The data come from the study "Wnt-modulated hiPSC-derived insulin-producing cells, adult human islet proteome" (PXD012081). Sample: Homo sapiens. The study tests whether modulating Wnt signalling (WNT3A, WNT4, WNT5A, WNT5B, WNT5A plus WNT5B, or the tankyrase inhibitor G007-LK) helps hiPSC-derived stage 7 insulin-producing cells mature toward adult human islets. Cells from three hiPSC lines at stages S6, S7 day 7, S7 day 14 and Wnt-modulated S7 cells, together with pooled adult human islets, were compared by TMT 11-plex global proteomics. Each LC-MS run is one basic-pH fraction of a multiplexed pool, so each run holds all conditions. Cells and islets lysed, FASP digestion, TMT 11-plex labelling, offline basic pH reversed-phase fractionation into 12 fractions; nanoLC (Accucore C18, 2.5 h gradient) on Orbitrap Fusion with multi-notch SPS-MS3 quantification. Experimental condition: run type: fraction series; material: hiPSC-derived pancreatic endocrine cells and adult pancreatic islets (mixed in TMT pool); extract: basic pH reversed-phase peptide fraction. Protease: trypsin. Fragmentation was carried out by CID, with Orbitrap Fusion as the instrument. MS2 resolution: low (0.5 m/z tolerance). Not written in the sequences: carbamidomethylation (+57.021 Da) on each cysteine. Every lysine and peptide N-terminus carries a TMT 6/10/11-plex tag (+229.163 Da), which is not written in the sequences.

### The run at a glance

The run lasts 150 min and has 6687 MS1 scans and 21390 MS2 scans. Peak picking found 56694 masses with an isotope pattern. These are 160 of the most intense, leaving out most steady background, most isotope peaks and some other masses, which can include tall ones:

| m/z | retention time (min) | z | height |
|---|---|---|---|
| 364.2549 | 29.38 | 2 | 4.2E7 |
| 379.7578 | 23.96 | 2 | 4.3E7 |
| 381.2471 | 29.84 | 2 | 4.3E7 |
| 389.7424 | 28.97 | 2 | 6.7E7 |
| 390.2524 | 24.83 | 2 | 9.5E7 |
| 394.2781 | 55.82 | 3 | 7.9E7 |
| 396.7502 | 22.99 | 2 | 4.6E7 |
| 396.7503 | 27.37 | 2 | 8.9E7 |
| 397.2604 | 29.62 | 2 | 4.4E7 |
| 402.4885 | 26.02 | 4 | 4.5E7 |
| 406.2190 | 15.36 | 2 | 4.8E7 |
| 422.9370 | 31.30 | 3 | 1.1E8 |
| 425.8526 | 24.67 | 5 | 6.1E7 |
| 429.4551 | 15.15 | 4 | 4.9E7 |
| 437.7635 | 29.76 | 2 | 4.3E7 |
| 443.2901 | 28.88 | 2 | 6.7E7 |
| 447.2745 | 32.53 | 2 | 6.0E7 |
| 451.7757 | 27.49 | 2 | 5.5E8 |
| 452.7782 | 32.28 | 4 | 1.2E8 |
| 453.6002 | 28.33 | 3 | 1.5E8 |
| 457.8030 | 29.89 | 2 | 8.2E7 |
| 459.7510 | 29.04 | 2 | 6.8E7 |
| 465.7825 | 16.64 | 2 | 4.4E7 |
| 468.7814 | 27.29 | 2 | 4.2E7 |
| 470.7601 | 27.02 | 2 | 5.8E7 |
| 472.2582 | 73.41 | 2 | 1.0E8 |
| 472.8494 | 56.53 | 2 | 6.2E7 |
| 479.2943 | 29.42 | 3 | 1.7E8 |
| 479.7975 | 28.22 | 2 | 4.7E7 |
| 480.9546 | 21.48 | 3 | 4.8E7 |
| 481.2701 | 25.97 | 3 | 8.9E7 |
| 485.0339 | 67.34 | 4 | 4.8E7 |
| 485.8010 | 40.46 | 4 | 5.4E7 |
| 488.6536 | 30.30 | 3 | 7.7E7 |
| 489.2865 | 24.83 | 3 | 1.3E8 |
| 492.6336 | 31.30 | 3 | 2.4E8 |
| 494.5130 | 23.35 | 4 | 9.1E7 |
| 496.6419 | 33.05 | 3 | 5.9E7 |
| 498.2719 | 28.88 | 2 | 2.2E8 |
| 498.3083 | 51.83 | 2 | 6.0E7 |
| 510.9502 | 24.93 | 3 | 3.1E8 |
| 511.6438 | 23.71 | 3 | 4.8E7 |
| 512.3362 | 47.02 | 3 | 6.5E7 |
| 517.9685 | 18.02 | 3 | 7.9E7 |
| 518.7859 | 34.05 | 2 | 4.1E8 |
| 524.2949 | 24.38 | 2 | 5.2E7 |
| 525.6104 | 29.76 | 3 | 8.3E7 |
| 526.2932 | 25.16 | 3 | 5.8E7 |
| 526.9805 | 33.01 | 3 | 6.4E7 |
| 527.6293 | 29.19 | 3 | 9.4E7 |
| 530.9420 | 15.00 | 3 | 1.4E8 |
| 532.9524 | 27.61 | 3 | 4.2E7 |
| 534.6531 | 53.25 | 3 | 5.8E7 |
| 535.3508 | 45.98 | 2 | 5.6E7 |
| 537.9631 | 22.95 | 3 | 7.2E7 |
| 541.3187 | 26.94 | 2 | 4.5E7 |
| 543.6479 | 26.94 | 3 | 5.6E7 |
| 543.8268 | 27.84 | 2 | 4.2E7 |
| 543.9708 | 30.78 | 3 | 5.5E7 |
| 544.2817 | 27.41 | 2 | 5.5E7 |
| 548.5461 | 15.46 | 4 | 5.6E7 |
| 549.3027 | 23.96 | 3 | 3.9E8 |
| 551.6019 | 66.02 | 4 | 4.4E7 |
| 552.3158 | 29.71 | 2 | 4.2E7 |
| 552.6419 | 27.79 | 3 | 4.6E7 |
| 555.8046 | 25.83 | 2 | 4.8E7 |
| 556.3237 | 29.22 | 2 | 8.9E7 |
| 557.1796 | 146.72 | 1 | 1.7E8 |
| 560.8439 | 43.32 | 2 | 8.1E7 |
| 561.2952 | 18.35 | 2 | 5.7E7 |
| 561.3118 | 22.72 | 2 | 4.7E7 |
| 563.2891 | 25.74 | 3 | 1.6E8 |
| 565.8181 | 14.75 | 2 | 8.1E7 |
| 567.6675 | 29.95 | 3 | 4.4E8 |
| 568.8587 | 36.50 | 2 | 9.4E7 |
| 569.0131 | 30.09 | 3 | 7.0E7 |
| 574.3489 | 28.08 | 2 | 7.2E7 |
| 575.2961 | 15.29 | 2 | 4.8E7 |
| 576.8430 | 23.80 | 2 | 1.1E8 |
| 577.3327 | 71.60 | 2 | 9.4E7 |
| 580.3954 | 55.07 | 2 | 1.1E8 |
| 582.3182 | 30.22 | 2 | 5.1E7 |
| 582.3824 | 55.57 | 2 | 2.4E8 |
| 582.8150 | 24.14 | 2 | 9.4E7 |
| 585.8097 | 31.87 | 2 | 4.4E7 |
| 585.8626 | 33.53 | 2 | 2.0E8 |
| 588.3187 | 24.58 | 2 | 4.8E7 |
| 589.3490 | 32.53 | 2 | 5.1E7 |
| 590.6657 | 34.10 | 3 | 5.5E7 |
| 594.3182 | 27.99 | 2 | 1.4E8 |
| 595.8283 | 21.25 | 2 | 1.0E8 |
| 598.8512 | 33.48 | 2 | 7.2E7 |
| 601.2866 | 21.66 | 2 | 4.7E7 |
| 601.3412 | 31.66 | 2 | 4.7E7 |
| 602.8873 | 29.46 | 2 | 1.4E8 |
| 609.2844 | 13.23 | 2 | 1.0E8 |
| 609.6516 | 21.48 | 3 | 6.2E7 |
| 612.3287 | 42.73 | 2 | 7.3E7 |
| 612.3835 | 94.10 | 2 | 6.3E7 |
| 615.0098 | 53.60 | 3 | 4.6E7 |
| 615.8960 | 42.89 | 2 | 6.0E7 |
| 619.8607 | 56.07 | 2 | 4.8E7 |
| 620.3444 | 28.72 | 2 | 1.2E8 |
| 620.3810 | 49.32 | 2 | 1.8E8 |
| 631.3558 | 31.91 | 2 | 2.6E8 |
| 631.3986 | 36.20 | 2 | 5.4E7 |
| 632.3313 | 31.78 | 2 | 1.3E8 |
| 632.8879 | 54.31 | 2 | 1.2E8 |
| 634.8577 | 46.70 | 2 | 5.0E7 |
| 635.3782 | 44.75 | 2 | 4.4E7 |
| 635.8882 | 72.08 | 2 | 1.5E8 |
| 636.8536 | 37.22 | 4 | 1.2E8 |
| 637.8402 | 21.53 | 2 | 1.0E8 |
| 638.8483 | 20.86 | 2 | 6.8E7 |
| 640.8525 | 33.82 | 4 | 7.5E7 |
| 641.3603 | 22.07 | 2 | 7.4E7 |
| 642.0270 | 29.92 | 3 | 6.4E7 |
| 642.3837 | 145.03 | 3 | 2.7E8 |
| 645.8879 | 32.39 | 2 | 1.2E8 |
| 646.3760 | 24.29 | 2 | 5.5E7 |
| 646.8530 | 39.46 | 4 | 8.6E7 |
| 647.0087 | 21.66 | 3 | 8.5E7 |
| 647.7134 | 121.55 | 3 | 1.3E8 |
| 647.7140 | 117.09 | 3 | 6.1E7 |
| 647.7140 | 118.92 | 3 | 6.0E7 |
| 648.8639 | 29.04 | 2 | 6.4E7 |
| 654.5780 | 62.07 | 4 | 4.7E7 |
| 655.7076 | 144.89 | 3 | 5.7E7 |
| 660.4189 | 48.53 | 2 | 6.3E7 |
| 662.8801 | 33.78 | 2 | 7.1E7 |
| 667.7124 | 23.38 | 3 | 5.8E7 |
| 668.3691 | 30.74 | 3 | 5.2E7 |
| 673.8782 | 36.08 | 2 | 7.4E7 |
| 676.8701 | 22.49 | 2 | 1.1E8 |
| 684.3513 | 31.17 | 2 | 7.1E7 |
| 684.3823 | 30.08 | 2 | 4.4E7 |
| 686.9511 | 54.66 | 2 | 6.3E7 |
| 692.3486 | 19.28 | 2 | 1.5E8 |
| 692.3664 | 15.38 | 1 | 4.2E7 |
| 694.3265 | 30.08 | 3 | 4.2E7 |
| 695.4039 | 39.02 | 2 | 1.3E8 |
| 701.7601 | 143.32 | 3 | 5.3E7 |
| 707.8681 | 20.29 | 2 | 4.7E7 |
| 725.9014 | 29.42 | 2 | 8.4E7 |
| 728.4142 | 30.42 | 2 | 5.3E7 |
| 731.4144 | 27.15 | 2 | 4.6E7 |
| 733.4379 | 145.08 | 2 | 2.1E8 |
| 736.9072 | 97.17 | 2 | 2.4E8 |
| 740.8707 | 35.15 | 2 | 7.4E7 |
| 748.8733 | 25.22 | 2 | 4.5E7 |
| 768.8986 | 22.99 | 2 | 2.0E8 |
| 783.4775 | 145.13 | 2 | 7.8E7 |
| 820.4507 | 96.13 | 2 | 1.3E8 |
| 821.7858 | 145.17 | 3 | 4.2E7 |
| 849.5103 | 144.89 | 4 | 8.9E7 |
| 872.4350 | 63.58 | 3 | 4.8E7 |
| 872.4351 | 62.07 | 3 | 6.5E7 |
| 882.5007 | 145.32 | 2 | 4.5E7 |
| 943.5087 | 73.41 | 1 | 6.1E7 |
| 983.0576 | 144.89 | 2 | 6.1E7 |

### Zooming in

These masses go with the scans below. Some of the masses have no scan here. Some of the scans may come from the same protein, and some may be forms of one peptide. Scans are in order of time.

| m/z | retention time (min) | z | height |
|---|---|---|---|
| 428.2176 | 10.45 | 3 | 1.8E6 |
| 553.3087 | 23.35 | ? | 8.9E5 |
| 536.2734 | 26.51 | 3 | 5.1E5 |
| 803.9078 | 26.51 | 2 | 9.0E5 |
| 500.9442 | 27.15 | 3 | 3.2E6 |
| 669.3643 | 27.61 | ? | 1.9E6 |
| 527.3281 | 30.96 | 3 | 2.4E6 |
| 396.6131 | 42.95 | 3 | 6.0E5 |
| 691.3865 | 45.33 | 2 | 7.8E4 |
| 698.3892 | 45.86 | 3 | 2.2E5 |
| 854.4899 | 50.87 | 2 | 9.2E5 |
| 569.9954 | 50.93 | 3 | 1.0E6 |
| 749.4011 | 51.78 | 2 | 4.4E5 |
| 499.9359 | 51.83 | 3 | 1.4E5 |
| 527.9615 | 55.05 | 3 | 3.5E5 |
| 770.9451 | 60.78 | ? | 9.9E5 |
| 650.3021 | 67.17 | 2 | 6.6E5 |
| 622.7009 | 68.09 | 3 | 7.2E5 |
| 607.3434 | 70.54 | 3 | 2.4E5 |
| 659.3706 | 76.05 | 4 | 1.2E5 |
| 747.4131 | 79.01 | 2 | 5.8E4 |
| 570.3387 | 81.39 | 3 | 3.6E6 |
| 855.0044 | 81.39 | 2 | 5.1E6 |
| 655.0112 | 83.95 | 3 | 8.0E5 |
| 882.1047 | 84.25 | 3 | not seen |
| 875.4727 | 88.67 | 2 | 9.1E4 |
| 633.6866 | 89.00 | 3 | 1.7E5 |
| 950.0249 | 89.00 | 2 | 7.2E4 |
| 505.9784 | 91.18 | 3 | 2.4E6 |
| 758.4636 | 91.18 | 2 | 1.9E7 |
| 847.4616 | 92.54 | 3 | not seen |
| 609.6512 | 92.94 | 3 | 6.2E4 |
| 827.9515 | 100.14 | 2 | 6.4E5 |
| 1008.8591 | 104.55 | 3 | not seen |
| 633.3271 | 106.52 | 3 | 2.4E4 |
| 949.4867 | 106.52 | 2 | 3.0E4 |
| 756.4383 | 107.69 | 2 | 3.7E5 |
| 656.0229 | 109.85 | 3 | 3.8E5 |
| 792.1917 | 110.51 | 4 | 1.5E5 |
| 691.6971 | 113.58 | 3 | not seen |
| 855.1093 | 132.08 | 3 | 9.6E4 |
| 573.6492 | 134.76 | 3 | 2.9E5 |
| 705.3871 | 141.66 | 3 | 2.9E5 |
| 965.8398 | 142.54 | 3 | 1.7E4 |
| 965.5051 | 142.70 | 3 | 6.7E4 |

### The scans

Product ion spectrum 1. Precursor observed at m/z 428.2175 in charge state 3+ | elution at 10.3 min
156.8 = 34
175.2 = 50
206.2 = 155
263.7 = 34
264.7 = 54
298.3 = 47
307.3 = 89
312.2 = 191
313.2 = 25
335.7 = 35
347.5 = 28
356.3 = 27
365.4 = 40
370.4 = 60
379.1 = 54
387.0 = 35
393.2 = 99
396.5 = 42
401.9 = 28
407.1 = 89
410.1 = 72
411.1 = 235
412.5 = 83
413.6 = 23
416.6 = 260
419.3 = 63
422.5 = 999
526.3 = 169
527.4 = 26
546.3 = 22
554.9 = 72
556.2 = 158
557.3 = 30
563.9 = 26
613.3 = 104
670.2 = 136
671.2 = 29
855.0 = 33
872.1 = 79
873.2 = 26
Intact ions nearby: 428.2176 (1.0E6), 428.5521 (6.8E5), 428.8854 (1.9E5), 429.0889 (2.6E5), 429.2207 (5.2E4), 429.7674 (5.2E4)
Peptide candidates:
#1 YYNSDVHR (prob. 99%)
Ion assignments: 175.2 = y(1), 206.2 = y(3)++, 263.7 = y(4)++, 307.3 = y(5)++, 312.2 = y(2), 379.1 = b(4)++, 393.2 = b(1), 411.1 = y(3), 422.5 = parent-H2O+++, 526.3 = y(4), 527.4 = y(4) isotope, 554.9 = b(7)++, 556.2 = b(2), 557.3 = b(2) isotope, 613.3 = y(5), 670.2 = b(3), 671.2 = b(3) isotope

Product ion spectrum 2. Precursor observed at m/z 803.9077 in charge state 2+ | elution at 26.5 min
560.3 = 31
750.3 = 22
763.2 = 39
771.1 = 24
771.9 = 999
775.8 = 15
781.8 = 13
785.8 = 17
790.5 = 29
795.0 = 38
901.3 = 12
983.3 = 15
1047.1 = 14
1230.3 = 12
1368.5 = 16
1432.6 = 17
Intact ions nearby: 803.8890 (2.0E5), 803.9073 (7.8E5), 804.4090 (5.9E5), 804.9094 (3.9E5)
Peptide candidates:
#1 M[+15.9949]GGNTVIEGVNDR (prob. 90%)
Ion assignments: 560.3 = y(5), 795.0 = parent-H2O++, 1432.6 = b(12)

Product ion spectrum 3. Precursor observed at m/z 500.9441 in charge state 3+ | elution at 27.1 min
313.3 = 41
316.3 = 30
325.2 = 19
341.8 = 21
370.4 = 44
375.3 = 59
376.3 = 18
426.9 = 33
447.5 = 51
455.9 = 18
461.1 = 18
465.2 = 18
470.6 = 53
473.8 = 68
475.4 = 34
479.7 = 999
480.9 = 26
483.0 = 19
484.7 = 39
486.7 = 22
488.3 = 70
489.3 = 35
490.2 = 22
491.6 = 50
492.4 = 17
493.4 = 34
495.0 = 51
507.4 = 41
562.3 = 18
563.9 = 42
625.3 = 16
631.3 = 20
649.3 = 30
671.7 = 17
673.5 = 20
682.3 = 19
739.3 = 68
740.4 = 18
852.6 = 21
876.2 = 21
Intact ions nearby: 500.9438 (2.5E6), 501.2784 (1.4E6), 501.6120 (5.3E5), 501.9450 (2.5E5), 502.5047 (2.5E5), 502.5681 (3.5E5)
Peptide candidates:
#1 NM[+15.9949]ASLGGHIISR (prob. 99%)
Ion assignments: 316.3 = a(1), 341.8 = y(6)++, 370.4 = y(7)++, 375.3 = y(3), 376.3 = y(3) isotope, 426.9 = y(8)++, 488.3 = y(4), 507.4 = b(8)++, 563.9 = b(9)++, 649.3 = b(4), 682.3 = y(6), 739.3 = y(7), 740.4 = y(7) isotope, 852.6 = y(8)

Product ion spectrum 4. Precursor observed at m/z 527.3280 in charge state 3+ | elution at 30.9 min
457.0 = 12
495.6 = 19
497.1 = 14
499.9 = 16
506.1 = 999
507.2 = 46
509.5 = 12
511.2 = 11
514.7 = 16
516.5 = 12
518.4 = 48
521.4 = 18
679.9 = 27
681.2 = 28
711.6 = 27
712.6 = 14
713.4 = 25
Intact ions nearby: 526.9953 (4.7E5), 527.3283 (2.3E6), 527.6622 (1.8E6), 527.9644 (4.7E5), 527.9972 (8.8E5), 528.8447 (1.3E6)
Peptide candidates:
#1 M[+15.9949]KIEEVK (prob. 60%)
#2 anything else (prob. 40%)
Ion assignments: -

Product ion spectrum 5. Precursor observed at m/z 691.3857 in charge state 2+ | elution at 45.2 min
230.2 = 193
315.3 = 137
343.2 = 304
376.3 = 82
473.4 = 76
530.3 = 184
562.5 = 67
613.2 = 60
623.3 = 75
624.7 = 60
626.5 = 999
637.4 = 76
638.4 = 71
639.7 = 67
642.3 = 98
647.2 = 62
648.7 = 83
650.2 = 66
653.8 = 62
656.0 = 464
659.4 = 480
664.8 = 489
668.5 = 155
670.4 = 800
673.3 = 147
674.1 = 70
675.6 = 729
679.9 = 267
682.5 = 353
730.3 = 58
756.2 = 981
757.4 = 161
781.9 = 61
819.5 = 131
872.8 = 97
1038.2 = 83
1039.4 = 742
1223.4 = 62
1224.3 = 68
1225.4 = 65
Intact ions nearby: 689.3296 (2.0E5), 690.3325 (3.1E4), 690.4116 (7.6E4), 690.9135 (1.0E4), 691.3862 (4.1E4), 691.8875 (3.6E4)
Peptide candidates:
#1 IPADPEAGGIGR (prob. 90%)
Ion assignments: 315.3 = a(1), 343.2 = b(1), 530.3 = y(6), 626.5 = b(4), 642.3 = y(7)-NH3, 659.4 = y(7), 682.5 = parent-H2O++, 756.2 = y(8), 757.4 = y(8) isotope, 1039.4 = y(11)

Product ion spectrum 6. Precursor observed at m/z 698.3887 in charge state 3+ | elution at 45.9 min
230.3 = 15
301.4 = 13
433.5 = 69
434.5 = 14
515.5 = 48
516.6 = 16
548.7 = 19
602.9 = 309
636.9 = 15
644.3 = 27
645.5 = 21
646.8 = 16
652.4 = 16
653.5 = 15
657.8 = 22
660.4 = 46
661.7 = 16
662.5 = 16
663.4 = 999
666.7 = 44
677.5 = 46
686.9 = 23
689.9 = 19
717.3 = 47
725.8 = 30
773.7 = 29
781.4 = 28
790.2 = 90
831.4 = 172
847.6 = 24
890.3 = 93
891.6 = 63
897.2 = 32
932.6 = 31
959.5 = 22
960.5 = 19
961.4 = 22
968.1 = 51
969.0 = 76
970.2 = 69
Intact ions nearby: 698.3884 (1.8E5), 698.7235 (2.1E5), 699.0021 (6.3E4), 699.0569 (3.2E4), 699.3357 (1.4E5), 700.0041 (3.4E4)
Peptide candidates:
#1 AVDEMNGKELN[+0.9840]GK (prob. 80%)
#2 AVDEMN[+0.9840]GKELNGK (prob. 10%)
Ion assignments under the best match: 433.5 = y(2), 434.5 = y(2) isotope, 515.5 = b(3), 516.6 = b(3) isotope, 602.9 = y(7)++, 644.3 = b(4), 725.8 = y(9)++, 773.7 = b(10)++, 790.2 = y(10)++, 831.4 = b(11)++, 847.6 = y(11)++, 897.2 = y(12)++

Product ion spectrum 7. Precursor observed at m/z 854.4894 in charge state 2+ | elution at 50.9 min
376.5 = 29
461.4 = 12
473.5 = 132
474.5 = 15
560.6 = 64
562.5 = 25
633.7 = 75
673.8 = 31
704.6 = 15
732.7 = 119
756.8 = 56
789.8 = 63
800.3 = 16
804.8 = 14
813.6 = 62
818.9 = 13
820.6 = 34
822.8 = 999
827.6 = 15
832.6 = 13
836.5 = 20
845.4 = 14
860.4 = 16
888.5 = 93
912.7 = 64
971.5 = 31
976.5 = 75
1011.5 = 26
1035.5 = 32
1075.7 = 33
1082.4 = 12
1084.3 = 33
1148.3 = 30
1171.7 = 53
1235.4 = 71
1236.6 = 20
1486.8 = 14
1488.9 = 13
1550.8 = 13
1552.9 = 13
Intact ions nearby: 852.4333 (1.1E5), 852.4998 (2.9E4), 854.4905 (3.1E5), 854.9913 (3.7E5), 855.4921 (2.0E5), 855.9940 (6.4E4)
Peptide candidates:
#1 SGSTAVGVM[+15.9949]ISPK (prob. 99%)
Ion assignments: 376.5 = y(1), 461.4 = b(3), 473.5 = y(2), 474.5 = y(2) isotope, 560.6 = y(3), 562.5 = b(4), 633.7 = b(5), 673.8 = y(4), 732.7 = b(6), 789.8 = b(7), 820.6 = y(5), 888.5 = b(8), 976.5 = y(7), 1035.5 = b(9), 1075.7 = y(8)

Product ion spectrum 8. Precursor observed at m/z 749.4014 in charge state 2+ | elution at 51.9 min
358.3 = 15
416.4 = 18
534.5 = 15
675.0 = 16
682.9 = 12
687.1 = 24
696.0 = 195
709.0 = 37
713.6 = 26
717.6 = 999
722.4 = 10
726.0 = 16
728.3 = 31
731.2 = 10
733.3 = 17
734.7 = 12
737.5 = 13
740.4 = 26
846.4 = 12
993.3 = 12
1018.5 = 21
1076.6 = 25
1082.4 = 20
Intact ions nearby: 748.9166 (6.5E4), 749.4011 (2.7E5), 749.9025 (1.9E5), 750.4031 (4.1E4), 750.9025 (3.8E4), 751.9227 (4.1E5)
Peptide candidates:
#1 QM[+15.9949]FLSTELQR (prob. 90%)
Ion assignments: 740.4 = parent-H2O++

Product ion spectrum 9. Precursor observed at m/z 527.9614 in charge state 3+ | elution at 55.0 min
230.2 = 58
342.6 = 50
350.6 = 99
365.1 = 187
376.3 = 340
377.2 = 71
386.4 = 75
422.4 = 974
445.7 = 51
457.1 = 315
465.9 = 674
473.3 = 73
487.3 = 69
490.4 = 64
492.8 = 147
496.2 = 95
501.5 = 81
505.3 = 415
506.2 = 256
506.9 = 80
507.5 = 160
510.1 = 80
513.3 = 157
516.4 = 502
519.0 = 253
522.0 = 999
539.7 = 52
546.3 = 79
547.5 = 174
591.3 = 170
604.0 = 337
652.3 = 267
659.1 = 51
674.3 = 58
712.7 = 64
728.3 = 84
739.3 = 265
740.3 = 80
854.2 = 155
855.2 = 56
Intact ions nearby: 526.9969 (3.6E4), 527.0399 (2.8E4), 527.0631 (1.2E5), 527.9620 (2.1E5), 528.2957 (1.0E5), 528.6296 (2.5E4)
Peptide candidates:
#1 IFTHDSFEK (prob. 99%)
Ion assignments: 365.1 = y(7)+++ or b(4)++, 376.3 = y(1), 377.2 = y(1) isotope, 422.4 = b(5)++, 465.9 = b(6)++, 490.4 = b(2), 496.2 = y(6)++, 505.3 = y(2), 522.0 = parent-H2O+++, 591.3 = b(3), 604.0 = b(8)++, 652.3 = y(3), 728.3 = b(4), 739.3 = y(4), 740.3 = y(4) isotope, 854.2 = y(5), 855.2 = y(5) isotope

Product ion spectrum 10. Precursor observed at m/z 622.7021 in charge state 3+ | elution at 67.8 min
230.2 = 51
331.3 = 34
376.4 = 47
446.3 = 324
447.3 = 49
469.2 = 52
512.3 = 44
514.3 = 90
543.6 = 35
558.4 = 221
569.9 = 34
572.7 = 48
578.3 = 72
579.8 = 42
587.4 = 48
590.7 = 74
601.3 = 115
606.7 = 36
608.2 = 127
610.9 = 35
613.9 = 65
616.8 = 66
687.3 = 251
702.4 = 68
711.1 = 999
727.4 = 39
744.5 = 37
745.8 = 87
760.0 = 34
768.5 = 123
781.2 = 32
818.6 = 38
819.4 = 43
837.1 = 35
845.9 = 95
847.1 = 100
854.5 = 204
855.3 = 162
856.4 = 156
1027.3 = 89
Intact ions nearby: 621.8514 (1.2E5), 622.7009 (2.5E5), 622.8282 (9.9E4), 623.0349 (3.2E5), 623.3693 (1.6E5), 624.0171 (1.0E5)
Peptide candidates:
#1 TN[+0.9840]STFNQVVLKR (prob. 40%)
#2 anything else (prob. 60%)
Ion assignments: 331.3 = b(1), 446.3 = b(2), 447.3 = b(2) isotope, 512.3 = b(7)++, 514.3 = y(2)-H2O, 543.6 = y(7)++, 711.1 = y(10)++, 727.4 = y(4)-NH3, 744.5 = y(4), 768.5 = y(11)++, 781.2 = b(5)

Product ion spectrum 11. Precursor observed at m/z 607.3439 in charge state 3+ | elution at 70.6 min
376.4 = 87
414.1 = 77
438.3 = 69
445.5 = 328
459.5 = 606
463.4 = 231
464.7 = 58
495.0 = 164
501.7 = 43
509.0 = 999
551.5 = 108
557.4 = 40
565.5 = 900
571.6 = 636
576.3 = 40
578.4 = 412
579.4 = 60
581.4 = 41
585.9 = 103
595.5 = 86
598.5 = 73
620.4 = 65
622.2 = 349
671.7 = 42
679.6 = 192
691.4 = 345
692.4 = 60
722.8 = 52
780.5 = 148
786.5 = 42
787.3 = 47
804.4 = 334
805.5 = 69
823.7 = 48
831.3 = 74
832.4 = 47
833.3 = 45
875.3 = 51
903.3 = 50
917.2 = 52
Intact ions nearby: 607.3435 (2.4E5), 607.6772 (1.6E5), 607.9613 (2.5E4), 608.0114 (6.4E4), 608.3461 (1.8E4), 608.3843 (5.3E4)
Peptide candidates:
#1 IYNCHVLLN[+0.9840]SK (prob. 99%)
Ion assignments: 376.4 = y(1), 459.5 = b(5)++, 463.4 = y(2), 509.0 = b(6)++, 565.5 = b(7)++, 578.4 = y(3), 579.4 = y(3) isotope, 620.4 = b(3), 622.2 = b(8)++, 679.6 = b(9)++, 691.4 = y(4), 692.4 = y(4) isotope, 780.5 = b(4)

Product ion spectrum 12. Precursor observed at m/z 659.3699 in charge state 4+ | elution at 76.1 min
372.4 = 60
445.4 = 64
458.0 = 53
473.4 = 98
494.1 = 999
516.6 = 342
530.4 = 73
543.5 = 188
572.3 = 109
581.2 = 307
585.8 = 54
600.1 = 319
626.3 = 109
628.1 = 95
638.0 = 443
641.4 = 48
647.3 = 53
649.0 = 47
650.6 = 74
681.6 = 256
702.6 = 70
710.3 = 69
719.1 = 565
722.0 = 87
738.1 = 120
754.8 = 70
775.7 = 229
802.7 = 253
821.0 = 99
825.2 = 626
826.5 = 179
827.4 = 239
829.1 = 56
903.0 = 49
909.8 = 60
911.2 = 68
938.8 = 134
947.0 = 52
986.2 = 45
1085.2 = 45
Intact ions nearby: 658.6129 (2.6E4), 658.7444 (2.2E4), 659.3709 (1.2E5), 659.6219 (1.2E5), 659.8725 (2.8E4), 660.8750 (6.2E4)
Peptide candidates:
#1 ERVEAGDVIYIEANSGAVKR (prob. 99%)
Ion assignments: 372.4 = b(4)++, 494.1 = b(7)++, 516.6 = y(8)++, 543.5 = b(8)++, 581.2 = y(9)++, 600.1 = b(9)++, 681.6 = b(10)++, 702.6 = y(4), 719.1 = y(11)++, 738.1 = b(11)++, 775.7 = y(12)++, 802.7 = b(12)++, 821.0 = b(19)+++, 825.2 = y(13)++, 829.1 = b(13)-H2O++, 911.2 = y(15)++, 938.8 = b(15)++

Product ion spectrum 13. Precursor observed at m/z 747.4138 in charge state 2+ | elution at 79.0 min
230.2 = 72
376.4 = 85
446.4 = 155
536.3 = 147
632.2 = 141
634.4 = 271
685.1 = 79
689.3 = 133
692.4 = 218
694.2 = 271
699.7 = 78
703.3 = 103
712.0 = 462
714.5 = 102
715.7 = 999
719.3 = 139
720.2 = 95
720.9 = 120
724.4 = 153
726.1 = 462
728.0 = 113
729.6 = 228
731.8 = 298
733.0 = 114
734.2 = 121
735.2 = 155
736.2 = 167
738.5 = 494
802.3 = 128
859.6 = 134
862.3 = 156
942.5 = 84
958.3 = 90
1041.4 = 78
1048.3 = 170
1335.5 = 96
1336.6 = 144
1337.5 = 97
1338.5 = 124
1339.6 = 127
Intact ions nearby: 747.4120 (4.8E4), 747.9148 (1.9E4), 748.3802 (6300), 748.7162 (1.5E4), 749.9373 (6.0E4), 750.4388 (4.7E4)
Peptide candidates:
#1 SEWGLGVCK (prob. 99%)
Ion assignments: 376.4 = y(1), 446.4 = b(2), 536.3 = y(2), 632.2 = b(3), 689.3 = b(4), 692.4 = y(4), 738.5 = parent-H2O++, 802.3 = b(5), 859.6 = b(6), 862.3 = y(6), 958.3 = b(7)

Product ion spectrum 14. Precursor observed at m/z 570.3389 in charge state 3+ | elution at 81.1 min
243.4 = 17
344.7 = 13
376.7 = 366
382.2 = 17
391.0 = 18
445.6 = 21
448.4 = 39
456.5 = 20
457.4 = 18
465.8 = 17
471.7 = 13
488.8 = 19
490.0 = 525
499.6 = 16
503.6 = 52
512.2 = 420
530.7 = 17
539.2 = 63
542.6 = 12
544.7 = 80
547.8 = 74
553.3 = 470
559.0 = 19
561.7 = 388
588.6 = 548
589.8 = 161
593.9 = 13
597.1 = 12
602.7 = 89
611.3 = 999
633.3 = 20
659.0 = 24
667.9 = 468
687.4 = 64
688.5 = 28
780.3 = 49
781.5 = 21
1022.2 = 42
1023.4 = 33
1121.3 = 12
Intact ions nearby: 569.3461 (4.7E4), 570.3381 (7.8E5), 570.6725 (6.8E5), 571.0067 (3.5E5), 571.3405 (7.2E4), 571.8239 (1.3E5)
Peptide candidates:
#1 TNSTFNQVVLK (prob. 99%)
Ion assignments: 512.2 = b(7)++, 539.2 = y(7)++, 561.7 = b(8)++, 588.6 = y(3), 602.7 = b(9)-NH3++, 611.3 = b(9)++, 633.3 = b(4), 667.9 = b(10)++, 687.4 = y(4), 688.5 = y(4) isotope, 780.3 = b(5), 1022.2 = b(7), 1023.4 = b(7) isotope

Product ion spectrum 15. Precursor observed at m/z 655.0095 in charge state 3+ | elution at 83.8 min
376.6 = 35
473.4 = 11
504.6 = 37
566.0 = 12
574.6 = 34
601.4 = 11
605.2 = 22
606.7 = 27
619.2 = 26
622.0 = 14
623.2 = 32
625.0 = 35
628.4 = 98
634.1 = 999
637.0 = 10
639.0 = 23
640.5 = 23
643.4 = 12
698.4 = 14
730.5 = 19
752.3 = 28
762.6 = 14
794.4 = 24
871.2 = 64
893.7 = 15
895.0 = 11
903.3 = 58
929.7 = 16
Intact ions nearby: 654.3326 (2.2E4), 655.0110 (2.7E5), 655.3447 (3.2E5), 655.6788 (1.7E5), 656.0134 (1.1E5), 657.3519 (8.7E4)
Peptide candidates:
#1 M[+15.9949]REWFSETFQK (prob. 85%)
#2 anything else (prob. 15%)
Ion assignments: 376.6 = y(1), 504.6 = y(2), 606.7 = b(7)++

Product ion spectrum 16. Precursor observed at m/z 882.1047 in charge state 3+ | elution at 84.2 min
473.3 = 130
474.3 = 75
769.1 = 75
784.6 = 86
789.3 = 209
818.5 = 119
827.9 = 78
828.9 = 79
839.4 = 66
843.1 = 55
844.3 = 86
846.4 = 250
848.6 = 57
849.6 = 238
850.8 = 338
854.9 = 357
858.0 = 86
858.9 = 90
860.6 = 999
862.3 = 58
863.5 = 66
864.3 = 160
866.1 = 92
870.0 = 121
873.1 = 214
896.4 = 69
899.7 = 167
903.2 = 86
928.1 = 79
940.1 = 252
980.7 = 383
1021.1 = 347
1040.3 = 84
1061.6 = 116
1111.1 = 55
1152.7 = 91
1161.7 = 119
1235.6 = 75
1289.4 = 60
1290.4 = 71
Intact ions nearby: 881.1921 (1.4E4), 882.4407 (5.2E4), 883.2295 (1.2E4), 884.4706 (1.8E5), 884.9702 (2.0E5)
Peptide candidates:
#1 DTGVQGVM[+15.9949]SAEGNLHNPALFEGR (prob. 60%)
#2 anything else (prob. 40%)
Ion assignments: 789.3 = y(7), 862.3 = b(15)-H2O++, 903.2 = y(8), 928.1 = b(16)++, 1040.3 = y(9), 1235.6 = b(22)++

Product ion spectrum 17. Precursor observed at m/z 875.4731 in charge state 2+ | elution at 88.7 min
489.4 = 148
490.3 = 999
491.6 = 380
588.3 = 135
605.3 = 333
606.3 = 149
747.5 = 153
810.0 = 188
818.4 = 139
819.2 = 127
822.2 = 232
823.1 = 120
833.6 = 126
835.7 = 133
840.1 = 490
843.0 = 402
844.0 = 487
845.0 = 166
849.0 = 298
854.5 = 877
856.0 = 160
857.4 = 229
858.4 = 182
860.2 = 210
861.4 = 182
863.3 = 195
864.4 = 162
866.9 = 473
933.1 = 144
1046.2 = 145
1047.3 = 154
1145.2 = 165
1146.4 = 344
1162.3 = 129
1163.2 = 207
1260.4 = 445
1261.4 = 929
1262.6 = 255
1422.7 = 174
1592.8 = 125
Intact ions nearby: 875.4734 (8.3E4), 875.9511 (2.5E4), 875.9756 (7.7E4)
Peptide candidates:
#1 VCVGTWNVN[+0.9840]GGK (prob. 98%)
Ion assignments: 490.3 = y(3), 588.3 = b(3), 605.3 = y(4), 606.3 = y(4) isotope, 818.4 = y(6), 1046.2 = b(7), 1145.2 = b(8) or y(9)-NH3, 1162.3 = y(9), 1260.4 = b(9), 1261.4 = y(10), 1262.6 = y(10) isotope

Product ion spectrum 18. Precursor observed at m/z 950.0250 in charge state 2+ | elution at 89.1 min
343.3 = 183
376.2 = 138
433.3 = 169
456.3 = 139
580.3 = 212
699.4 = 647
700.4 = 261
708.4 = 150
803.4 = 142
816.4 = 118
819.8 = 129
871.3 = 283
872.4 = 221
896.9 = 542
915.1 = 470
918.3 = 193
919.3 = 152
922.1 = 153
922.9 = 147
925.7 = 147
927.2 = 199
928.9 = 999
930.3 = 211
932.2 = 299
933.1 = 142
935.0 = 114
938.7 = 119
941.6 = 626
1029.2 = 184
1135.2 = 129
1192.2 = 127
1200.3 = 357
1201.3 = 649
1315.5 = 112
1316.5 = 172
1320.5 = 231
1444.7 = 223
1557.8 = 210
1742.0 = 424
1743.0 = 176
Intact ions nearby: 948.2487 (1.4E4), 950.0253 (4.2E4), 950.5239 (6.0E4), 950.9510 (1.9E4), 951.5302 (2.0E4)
Peptide candidates:
#1 LIQDSNQYQFGK (prob. 99%)
Ion assignments: 343.3 = b(1), 376.2 = y(1), 433.3 = y(2), 456.3 = b(2), 580.3 = y(3), 699.4 = b(4), 700.4 = b(4) isotope, 708.4 = y(4), 871.3 = y(5), 1200.3 = y(8), 1315.5 = y(9)

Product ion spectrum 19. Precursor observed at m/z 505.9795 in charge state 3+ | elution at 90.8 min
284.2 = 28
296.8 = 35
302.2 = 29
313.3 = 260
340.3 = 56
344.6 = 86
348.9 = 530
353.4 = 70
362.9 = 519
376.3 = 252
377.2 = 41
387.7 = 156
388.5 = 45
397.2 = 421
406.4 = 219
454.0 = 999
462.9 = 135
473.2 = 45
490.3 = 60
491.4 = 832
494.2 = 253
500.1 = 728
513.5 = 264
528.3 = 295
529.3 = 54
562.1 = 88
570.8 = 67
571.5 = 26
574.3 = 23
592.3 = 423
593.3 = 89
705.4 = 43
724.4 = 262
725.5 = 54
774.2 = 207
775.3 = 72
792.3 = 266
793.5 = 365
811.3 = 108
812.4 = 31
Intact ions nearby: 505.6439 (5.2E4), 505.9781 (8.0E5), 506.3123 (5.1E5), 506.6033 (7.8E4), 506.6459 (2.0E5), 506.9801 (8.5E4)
Peptide candidates:
#1 LANPVSLTDK (prob. 90%)
Ion assignments: 296.8 = y(3)++, 313.3 = b(4)++, 353.4 = y(4)++, 362.9 = b(5)++, 376.3 = y(1), 377.2 = y(1) isotope, 387.7 = y(5)-H2O++, 406.4 = b(6)++, 454.0 = b(7)-H2O++, 462.9 = b(7)++, 473.2 = y(2)-H2O, 491.4 = y(2), 500.1 = parent-H2O+++, 513.5 = b(8)++, 528.3 = b(3), 529.3 = b(3) isotope, 570.8 = b(9)++, 574.3 = y(3)-H2O, 592.3 = y(3), 593.3 = y(3) isotope, 705.4 = y(4), 724.4 = b(5), 725.5 = b(5) isotope, 792.3 = y(5), 811.3 = b(6), 812.4 = b(6) isotope

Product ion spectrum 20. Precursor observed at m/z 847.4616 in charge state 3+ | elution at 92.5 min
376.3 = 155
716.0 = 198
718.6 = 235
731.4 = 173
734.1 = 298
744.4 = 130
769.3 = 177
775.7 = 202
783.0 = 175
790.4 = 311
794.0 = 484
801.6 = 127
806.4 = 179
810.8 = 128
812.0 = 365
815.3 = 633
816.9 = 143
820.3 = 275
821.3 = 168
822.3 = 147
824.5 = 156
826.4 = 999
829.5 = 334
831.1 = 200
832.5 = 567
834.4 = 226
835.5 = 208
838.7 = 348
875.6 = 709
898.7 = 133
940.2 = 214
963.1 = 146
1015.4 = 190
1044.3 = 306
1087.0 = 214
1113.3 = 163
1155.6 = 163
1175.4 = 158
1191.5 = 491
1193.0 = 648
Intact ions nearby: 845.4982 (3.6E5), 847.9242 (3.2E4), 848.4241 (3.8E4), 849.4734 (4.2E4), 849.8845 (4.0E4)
Peptide candidates:
#1 HTFEEAEKGFDETLAK via the M+1 peak (prob. 99%)
Ion assignments: 376.3 = y(1), 716.0 = b(8)++, 734.1 = y(9)++, 744.4 = b(4) or b(9)++, 790.4 = y(5), 834.4 = y(11)++, 875.6 = b(11)++, 898.7 = y(12)++, 940.2 = b(12)++, 963.1 = y(13)++, 1087.0 = y(15)++

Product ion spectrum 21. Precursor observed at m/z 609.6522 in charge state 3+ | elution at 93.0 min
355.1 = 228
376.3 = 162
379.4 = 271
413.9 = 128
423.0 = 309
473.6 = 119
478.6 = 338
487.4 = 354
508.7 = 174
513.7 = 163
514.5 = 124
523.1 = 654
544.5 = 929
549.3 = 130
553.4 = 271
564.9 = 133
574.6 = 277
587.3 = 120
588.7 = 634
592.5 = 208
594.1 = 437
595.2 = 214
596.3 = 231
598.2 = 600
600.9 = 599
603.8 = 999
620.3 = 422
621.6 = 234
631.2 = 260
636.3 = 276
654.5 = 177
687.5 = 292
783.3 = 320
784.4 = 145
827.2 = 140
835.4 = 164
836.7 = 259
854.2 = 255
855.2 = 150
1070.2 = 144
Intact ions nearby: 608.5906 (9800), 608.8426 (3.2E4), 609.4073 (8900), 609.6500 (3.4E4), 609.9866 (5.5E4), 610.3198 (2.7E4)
Peptide candidates:
#1 NLYHSEAFSINFR (prob. 90%)
Ion assignments: 379.4 = b(4)++, 423.0 = b(5)++, 487.4 = b(6)++, 513.7 = b(7)-H2O++, 523.1 = b(7)++, 549.3 = y(4), 587.3 = b(8)-H2O++, 592.5 = a(3), 596.3 = b(8)++, 603.8 = parent-H2O+++, 620.3 = b(3), 636.3 = y(5), 687.5 = b(10)-H2O++, 783.3 = y(6), 784.4 = y(6) isotope, 827.2 = b(12)++, 854.2 = y(7), 855.2 = y(7) isotope

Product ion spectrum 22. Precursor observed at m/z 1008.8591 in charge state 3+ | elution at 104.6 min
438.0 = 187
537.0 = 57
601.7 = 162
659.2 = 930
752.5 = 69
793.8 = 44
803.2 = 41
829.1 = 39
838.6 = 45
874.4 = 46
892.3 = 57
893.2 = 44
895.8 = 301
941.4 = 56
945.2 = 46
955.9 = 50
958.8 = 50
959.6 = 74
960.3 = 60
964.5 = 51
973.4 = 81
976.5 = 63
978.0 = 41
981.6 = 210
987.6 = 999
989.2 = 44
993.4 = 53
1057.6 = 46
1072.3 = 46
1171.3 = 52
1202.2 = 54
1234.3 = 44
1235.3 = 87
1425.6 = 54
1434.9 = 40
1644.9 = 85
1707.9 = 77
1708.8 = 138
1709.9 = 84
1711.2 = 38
Peptide candidates:
#1 TAKDVVEN[+0.9840]GETADQTLSLM[+15.9949]EQLR via the M+1 peak (prob. 40%)
#2 anything else (prob. 60%)
Ion assignments: 438.0 = b(4)++, 601.7 = b(7)++, 659.2 = b(8)++, 892.3 = y(7), 895.8 = b(13)++, 959.6 = b(14)++, 973.4 = b(5), 976.5 = y(17)++, 1057.6 = b(16)-H2O++, 1234.3 = y(10), 1707.9 = y(15)

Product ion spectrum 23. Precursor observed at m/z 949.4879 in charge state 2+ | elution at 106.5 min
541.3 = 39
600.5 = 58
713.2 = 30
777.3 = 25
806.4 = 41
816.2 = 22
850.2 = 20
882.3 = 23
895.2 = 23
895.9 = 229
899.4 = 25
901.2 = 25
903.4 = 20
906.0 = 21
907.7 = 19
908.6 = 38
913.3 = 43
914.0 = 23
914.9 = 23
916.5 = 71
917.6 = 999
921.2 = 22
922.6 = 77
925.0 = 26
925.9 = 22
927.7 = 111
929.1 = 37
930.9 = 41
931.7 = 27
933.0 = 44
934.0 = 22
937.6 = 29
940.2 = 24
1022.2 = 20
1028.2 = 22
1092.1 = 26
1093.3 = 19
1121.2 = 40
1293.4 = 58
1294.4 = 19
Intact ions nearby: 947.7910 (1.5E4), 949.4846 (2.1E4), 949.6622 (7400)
Peptide candidates:
#1 M[+15.9949]LDGDVTDMVEAK (prob. 90%)
Ion assignments: 777.3 = b(5), 806.4 = y(5), 903.4 = y(6)-H2O, 921.2 = y(6), 1022.2 = y(7), 1293.4 = y(10)

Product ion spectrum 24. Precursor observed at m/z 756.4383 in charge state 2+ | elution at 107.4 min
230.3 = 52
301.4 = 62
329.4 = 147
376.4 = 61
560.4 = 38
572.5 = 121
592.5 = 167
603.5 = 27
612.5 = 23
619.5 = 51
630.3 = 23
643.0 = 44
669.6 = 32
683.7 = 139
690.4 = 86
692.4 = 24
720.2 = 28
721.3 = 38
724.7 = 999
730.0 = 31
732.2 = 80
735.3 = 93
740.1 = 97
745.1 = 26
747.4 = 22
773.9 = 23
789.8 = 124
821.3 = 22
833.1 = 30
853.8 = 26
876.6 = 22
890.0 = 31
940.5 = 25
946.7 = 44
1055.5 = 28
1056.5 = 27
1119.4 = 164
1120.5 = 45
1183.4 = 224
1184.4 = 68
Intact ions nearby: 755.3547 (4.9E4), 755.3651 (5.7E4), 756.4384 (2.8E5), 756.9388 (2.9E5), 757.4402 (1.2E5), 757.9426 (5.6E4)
Peptide candidates:
#1 VPGFM[+15.9949]YPVK (prob. 98%)
Ion assignments: 301.4 = a(1), 329.4 = b(1), 376.4 = y(1), 572.5 = y(3), 592.5 = y(8)++, 612.5 = b(4)-H2O, 630.3 = b(4), 735.3 = y(4), 747.4 = parent-H2O++, 940.5 = b(6)

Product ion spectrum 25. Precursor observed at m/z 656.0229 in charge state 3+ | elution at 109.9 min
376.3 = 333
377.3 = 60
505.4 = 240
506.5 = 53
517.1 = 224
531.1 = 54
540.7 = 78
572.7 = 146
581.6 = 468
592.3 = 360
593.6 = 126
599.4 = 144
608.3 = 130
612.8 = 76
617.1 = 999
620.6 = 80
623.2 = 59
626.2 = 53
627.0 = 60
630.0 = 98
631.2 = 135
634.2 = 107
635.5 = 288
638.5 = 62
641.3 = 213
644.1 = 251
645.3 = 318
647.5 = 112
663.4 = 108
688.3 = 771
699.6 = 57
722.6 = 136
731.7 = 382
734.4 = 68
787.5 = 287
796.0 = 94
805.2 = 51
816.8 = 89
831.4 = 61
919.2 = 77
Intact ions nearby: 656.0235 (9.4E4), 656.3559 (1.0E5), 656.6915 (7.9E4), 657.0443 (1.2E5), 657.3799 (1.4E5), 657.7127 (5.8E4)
Peptide candidates:
#1 FLEEGNLEAAASEK (prob. 99%)
Ion assignments: 376.3 = y(1), 505.4 = y(2), 506.5 = y(2) isotope, 517.1 = b(7)++, 581.6 = y(9)++ or b(8)++, 592.3 = y(3), 617.1 = b(9)++, 663.4 = y(4), 688.3 = b(11)++, 722.6 = b(12)-H2O++, 731.7 = b(12)++, 734.4 = y(5)

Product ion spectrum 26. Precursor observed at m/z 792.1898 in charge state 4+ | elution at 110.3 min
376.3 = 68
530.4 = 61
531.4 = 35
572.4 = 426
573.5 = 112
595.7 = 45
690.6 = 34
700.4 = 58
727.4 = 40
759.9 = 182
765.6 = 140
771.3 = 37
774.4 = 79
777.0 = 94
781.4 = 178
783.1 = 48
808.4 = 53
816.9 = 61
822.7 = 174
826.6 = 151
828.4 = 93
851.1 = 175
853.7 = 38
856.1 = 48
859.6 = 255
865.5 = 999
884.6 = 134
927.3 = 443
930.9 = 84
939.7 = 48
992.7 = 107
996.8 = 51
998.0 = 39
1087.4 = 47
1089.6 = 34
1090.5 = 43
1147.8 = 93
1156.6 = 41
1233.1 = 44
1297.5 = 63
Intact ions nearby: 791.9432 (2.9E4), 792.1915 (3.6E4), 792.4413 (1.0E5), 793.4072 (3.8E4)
Peptide candidates: unassigned

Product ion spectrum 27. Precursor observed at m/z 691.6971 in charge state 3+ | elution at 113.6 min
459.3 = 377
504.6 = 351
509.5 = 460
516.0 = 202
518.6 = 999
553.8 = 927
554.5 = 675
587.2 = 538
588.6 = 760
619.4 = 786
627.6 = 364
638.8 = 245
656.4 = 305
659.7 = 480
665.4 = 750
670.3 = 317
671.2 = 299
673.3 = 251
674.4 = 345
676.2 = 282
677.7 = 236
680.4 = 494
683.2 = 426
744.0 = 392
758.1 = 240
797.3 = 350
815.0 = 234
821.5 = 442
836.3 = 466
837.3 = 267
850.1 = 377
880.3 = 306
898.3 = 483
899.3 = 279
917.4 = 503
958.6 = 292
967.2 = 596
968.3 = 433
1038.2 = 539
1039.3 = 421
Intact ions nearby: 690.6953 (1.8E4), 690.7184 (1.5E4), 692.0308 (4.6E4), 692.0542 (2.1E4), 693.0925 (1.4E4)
Peptide candidates:
#1 NNEPLTHAMYNLASLR (prob. 99%)
Ion assignments: 553.8 = b(8)++, 587.2 = b(3), 588.6 = y(10)++, 619.4 = b(9)++, 638.8 = y(11)++, 673.3 = y(6), 744.0 = y(13)++, 758.1 = b(11)++, 797.3 = b(5), 836.3 = y(7), 837.3 = y(7) isotope, 850.1 = b(13)++, 898.3 = b(6), 899.3 = b(6) isotope, 967.2 = y(8), 968.3 = y(8) isotope, 1038.2 = y(9), 1039.3 = y(9) isotope

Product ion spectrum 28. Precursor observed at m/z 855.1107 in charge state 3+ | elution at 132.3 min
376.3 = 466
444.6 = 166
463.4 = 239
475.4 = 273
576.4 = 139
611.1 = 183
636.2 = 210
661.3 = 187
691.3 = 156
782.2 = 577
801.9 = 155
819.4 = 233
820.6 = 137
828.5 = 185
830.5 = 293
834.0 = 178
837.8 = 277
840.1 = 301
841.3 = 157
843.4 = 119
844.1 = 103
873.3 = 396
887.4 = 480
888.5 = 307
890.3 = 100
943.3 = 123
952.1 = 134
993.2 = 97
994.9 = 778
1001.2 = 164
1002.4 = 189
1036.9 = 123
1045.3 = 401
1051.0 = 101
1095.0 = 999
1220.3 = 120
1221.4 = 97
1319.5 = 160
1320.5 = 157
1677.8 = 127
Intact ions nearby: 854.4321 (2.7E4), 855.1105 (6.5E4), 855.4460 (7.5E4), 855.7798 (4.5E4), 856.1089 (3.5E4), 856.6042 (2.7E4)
Peptide candidates:
#1 EWTTTTGDVVNENPEWVK (prob. 90%)
Ion assignments: 376.3 = y(1), 475.4 = y(2) or b(6)++, 611.1 = b(9)++, 661.3 = y(3), 782.2 = b(12)++, 887.4 = y(5), 888.5 = y(5) isotope, 952.1 = b(15)++, 1045.3 = b(16)++, 1095.0 = b(17)++, 1220.3 = b(9), 1221.4 = b(9) isotope, 1319.5 = b(10), 1320.5 = b(10) isotope

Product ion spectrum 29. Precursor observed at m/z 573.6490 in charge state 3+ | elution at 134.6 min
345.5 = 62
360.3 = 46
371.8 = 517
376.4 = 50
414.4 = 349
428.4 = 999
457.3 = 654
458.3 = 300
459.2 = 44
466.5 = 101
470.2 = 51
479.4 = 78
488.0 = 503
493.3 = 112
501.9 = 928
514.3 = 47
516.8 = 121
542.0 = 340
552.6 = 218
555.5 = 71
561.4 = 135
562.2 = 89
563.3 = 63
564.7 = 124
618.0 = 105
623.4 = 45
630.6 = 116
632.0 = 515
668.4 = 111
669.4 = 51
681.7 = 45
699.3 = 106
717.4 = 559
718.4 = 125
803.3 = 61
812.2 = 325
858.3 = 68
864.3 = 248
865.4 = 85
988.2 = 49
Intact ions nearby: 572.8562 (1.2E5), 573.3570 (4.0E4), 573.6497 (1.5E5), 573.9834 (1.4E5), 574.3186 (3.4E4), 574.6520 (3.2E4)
Peptide candidates:
#1 FHGGNLFFLPGGAR (prob. 90%)
Ion assignments: 360.3 = y(4), 371.8 = b(5)++, 428.4 = b(6)++, 457.3 = y(5), 501.9 = b(7)++, 514.3 = b(2), 632.0 = b(9)++, 717.4 = y(7), 718.4 = y(7) isotope, 864.3 = y(8), 865.4 = y(8) isotope

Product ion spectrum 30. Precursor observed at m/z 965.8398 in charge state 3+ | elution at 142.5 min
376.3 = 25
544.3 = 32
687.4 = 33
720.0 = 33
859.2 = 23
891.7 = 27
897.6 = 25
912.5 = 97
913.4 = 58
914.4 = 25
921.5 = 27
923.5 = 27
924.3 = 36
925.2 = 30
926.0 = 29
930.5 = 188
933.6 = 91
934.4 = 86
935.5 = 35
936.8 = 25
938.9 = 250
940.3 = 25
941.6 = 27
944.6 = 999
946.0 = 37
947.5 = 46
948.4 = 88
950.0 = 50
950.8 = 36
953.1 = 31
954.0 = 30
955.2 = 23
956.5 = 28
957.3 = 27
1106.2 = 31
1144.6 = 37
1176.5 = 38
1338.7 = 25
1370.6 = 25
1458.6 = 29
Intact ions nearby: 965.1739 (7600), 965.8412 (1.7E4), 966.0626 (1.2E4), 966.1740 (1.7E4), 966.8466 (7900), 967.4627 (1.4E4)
Peptide candidates:
#1 DFAGPYFVSEDNM[+15.9949]AFGKPAK via the M+1 peak (prob. 75%)
#2 anything else (prob. 25%)
Ion assignments: 376.3 = y(1), 544.3 = y(3), 941.6 = y(5)-NH3

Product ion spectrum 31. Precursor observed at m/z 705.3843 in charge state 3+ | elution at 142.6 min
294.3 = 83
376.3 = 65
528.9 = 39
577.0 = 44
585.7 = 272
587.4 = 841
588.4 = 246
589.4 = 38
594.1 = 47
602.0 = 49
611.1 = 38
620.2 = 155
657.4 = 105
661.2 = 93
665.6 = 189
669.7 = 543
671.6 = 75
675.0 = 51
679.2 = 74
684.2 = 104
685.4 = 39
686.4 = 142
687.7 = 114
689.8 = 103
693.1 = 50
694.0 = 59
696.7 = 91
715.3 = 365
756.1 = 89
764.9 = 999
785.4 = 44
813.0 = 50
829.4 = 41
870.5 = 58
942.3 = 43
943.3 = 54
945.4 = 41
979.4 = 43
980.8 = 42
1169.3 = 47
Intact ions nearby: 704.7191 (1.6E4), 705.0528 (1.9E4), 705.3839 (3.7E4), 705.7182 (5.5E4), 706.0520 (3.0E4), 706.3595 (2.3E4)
Peptide candidates:
#1 YYSADINLCVVPNK (prob. 99%)
Ion assignments: 294.3 = y(3)++, 376.3 = y(1), 528.9 = b(7)++, 585.7 = b(8)++, 587.4 = y(3), 588.4 = y(3) isotope, 665.6 = b(9)++, 686.4 = y(4), 715.3 = b(10)++, 764.9 = b(11)++, 785.4 = y(5), 813.0 = b(12)++, 829.4 = b(5), 945.4 = y(6)

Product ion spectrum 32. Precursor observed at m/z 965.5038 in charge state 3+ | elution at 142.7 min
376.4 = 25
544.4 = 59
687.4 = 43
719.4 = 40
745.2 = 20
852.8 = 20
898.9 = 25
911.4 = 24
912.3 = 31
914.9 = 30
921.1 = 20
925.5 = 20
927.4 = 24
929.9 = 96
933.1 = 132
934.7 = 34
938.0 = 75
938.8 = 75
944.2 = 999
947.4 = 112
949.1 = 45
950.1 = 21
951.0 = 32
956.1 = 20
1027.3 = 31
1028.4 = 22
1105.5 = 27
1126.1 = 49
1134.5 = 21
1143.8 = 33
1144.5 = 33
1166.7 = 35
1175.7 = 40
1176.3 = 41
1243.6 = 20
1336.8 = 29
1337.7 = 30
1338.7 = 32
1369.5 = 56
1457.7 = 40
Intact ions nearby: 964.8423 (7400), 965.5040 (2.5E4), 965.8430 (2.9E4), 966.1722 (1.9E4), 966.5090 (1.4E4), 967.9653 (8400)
Peptide candidates:
#1 DFAGPYFVSEDNM[+15.9949]AFGKPAK (prob. 90%)
Ion assignments: 719.4 = y(9)++, 1027.3 = b(7), 1028.4 = b(7) isotope, 1105.5 = y(6), 1457.7 = b(11)

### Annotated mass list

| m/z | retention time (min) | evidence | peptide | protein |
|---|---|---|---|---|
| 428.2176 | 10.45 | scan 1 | YYNSDVHR | SRM |
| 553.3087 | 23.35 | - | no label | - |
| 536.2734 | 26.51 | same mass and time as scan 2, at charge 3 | M[+15.9949]GGNTVIEGVNDR | MYO5C |
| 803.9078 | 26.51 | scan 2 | M[+15.9949]GGNTVIEGVNDR | MYO5C |
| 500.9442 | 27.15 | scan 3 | NM[+15.9949]ASLGGHIISR | AOX1 |
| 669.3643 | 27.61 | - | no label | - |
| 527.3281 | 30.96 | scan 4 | M[+15.9949]KIEEVK (uncertain) | RUVBL1, if the peptide is right |
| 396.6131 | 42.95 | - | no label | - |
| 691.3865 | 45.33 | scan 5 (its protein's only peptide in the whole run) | IPADPEAGGIGR | DCAF5 (rests on one peptide) |
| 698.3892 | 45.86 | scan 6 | AVDEMNGKELN[+0.9840]GK (site uncertain) | PABPC1 (or a close relative) |
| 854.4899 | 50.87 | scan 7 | SGSTAVGVM[+15.9949]ISPK | PPM1B |
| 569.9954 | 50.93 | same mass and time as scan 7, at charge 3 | SGSTAVGVM[+15.9949]ISPK | PPM1B |
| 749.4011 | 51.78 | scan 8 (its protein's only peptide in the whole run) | QM[+15.9949]FLSTELQR | TEFM (rests on one peptide) |
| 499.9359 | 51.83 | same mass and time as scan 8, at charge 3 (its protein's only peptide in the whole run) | QM[+15.9949]FLSTELQR | TEFM (rests on one peptide) |
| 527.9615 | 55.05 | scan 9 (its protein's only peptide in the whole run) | IFTHDSFEK | TRMT5 (rests on one peptide) |
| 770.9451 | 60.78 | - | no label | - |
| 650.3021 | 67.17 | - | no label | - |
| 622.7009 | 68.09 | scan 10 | TN[+0.9840]STFNQVVLKR (only a guess) | RPL18, if the peptide is right |
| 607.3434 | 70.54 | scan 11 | IYNCHVLLN[+0.9840]SK | NIT1 |
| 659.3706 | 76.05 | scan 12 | ERVEAGDVIYIEANSGAVKR | RUVBL1 |
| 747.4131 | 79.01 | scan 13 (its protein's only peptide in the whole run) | SEWGLGVCK | TRIM68 (rests on one peptide) |
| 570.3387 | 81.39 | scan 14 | TNSTFNQVVLK | RPL18 |
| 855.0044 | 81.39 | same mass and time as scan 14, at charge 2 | TNSTFNQVVLK | RPL18 |
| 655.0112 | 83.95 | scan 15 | M[+15.9949]REWFSETFQK | APOC1 |
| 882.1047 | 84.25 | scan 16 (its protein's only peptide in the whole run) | DTGVQGVM[+15.9949]SAEGNLHNPALFEGR (uncertain) | DUS1L, if the peptide is right (rests on one peptide) |
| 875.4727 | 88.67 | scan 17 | VCVGTWNVN[+0.9840]GGK | SYNJ1 |
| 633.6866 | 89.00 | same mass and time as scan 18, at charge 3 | LIQDSNQYQFGK | MYO5C |
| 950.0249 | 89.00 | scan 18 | LIQDSNQYQFGK | MYO5C |
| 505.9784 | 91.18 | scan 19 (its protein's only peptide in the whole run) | LANPVSLTDK | CELA2A (or a close relative) (rests on one peptide) |
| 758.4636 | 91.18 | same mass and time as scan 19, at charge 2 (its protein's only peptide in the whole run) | LANPVSLTDK | CELA2A (or a close relative) (rests on one peptide) |
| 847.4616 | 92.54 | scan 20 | HTFEEAEKGFDETLAK via the M+1 peak | MTOR |
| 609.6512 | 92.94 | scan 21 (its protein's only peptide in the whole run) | NLYHSEAFSINFR | SERPINA1 of Bos taurus, a contaminant (rests on one peptide) |
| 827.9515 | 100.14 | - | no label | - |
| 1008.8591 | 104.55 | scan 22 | TAKDVVEN[+0.9840]GETADQTLSLM[+15.9949]EQLR via the M+1 peak (only a guess) | QARS1, if the peptide is right |
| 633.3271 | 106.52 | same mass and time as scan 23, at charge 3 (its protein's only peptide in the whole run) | M[+15.9949]LDGDVTDMVEAK | PCSK5 (rests on one peptide) |
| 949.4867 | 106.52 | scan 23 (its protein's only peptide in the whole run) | M[+15.9949]LDGDVTDMVEAK | PCSK5 (rests on one peptide) |
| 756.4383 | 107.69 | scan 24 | VPGFM[+15.9949]YPVK | DHX30 |
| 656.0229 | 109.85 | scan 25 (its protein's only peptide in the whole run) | FLEEGNLEAAASEK | OSBPL6 (rests on one peptide) |
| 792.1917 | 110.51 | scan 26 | no label | - |
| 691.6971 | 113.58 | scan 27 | NNEPLTHAMYNLASLR | DHX30 |
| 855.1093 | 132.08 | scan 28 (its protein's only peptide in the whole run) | EWTTTTGDVVNENPEWVK | CANT1 (rests on one peptide) |
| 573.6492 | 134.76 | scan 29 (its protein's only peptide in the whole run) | FHGGNLFFLPGGAR | GFER (rests on one peptide) |
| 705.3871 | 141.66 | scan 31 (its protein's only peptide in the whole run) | YYSADINLCVVPNK | AAGAB (rests on one peptide) |
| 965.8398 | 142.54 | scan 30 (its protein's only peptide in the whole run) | DFAGPYFVSEDNM[+15.9949]AFGKPAK via the M+1 peak (uncertain) | TMEM222, if the peptide is right (rests on one peptide) |
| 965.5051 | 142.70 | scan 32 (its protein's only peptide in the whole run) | DFAGPYFVSEDNM[+15.9949]AFGKPAK | TMEM222 (rests on one peptide) |

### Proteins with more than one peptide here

- Scans 2 and 18: 2 peptides of Unconventional myosin-Vc (MYO5C, Q9NQX4). These scans cover residues 288-300 and 724-735 of its 1742 residues.
- Scans 24 and 27: 2 peptides of ATP-dependent RNA helicase DHX30 (DHX30, Q7L2E3). These scans cover residues 321-336 and 611-619 of its 1194 residues.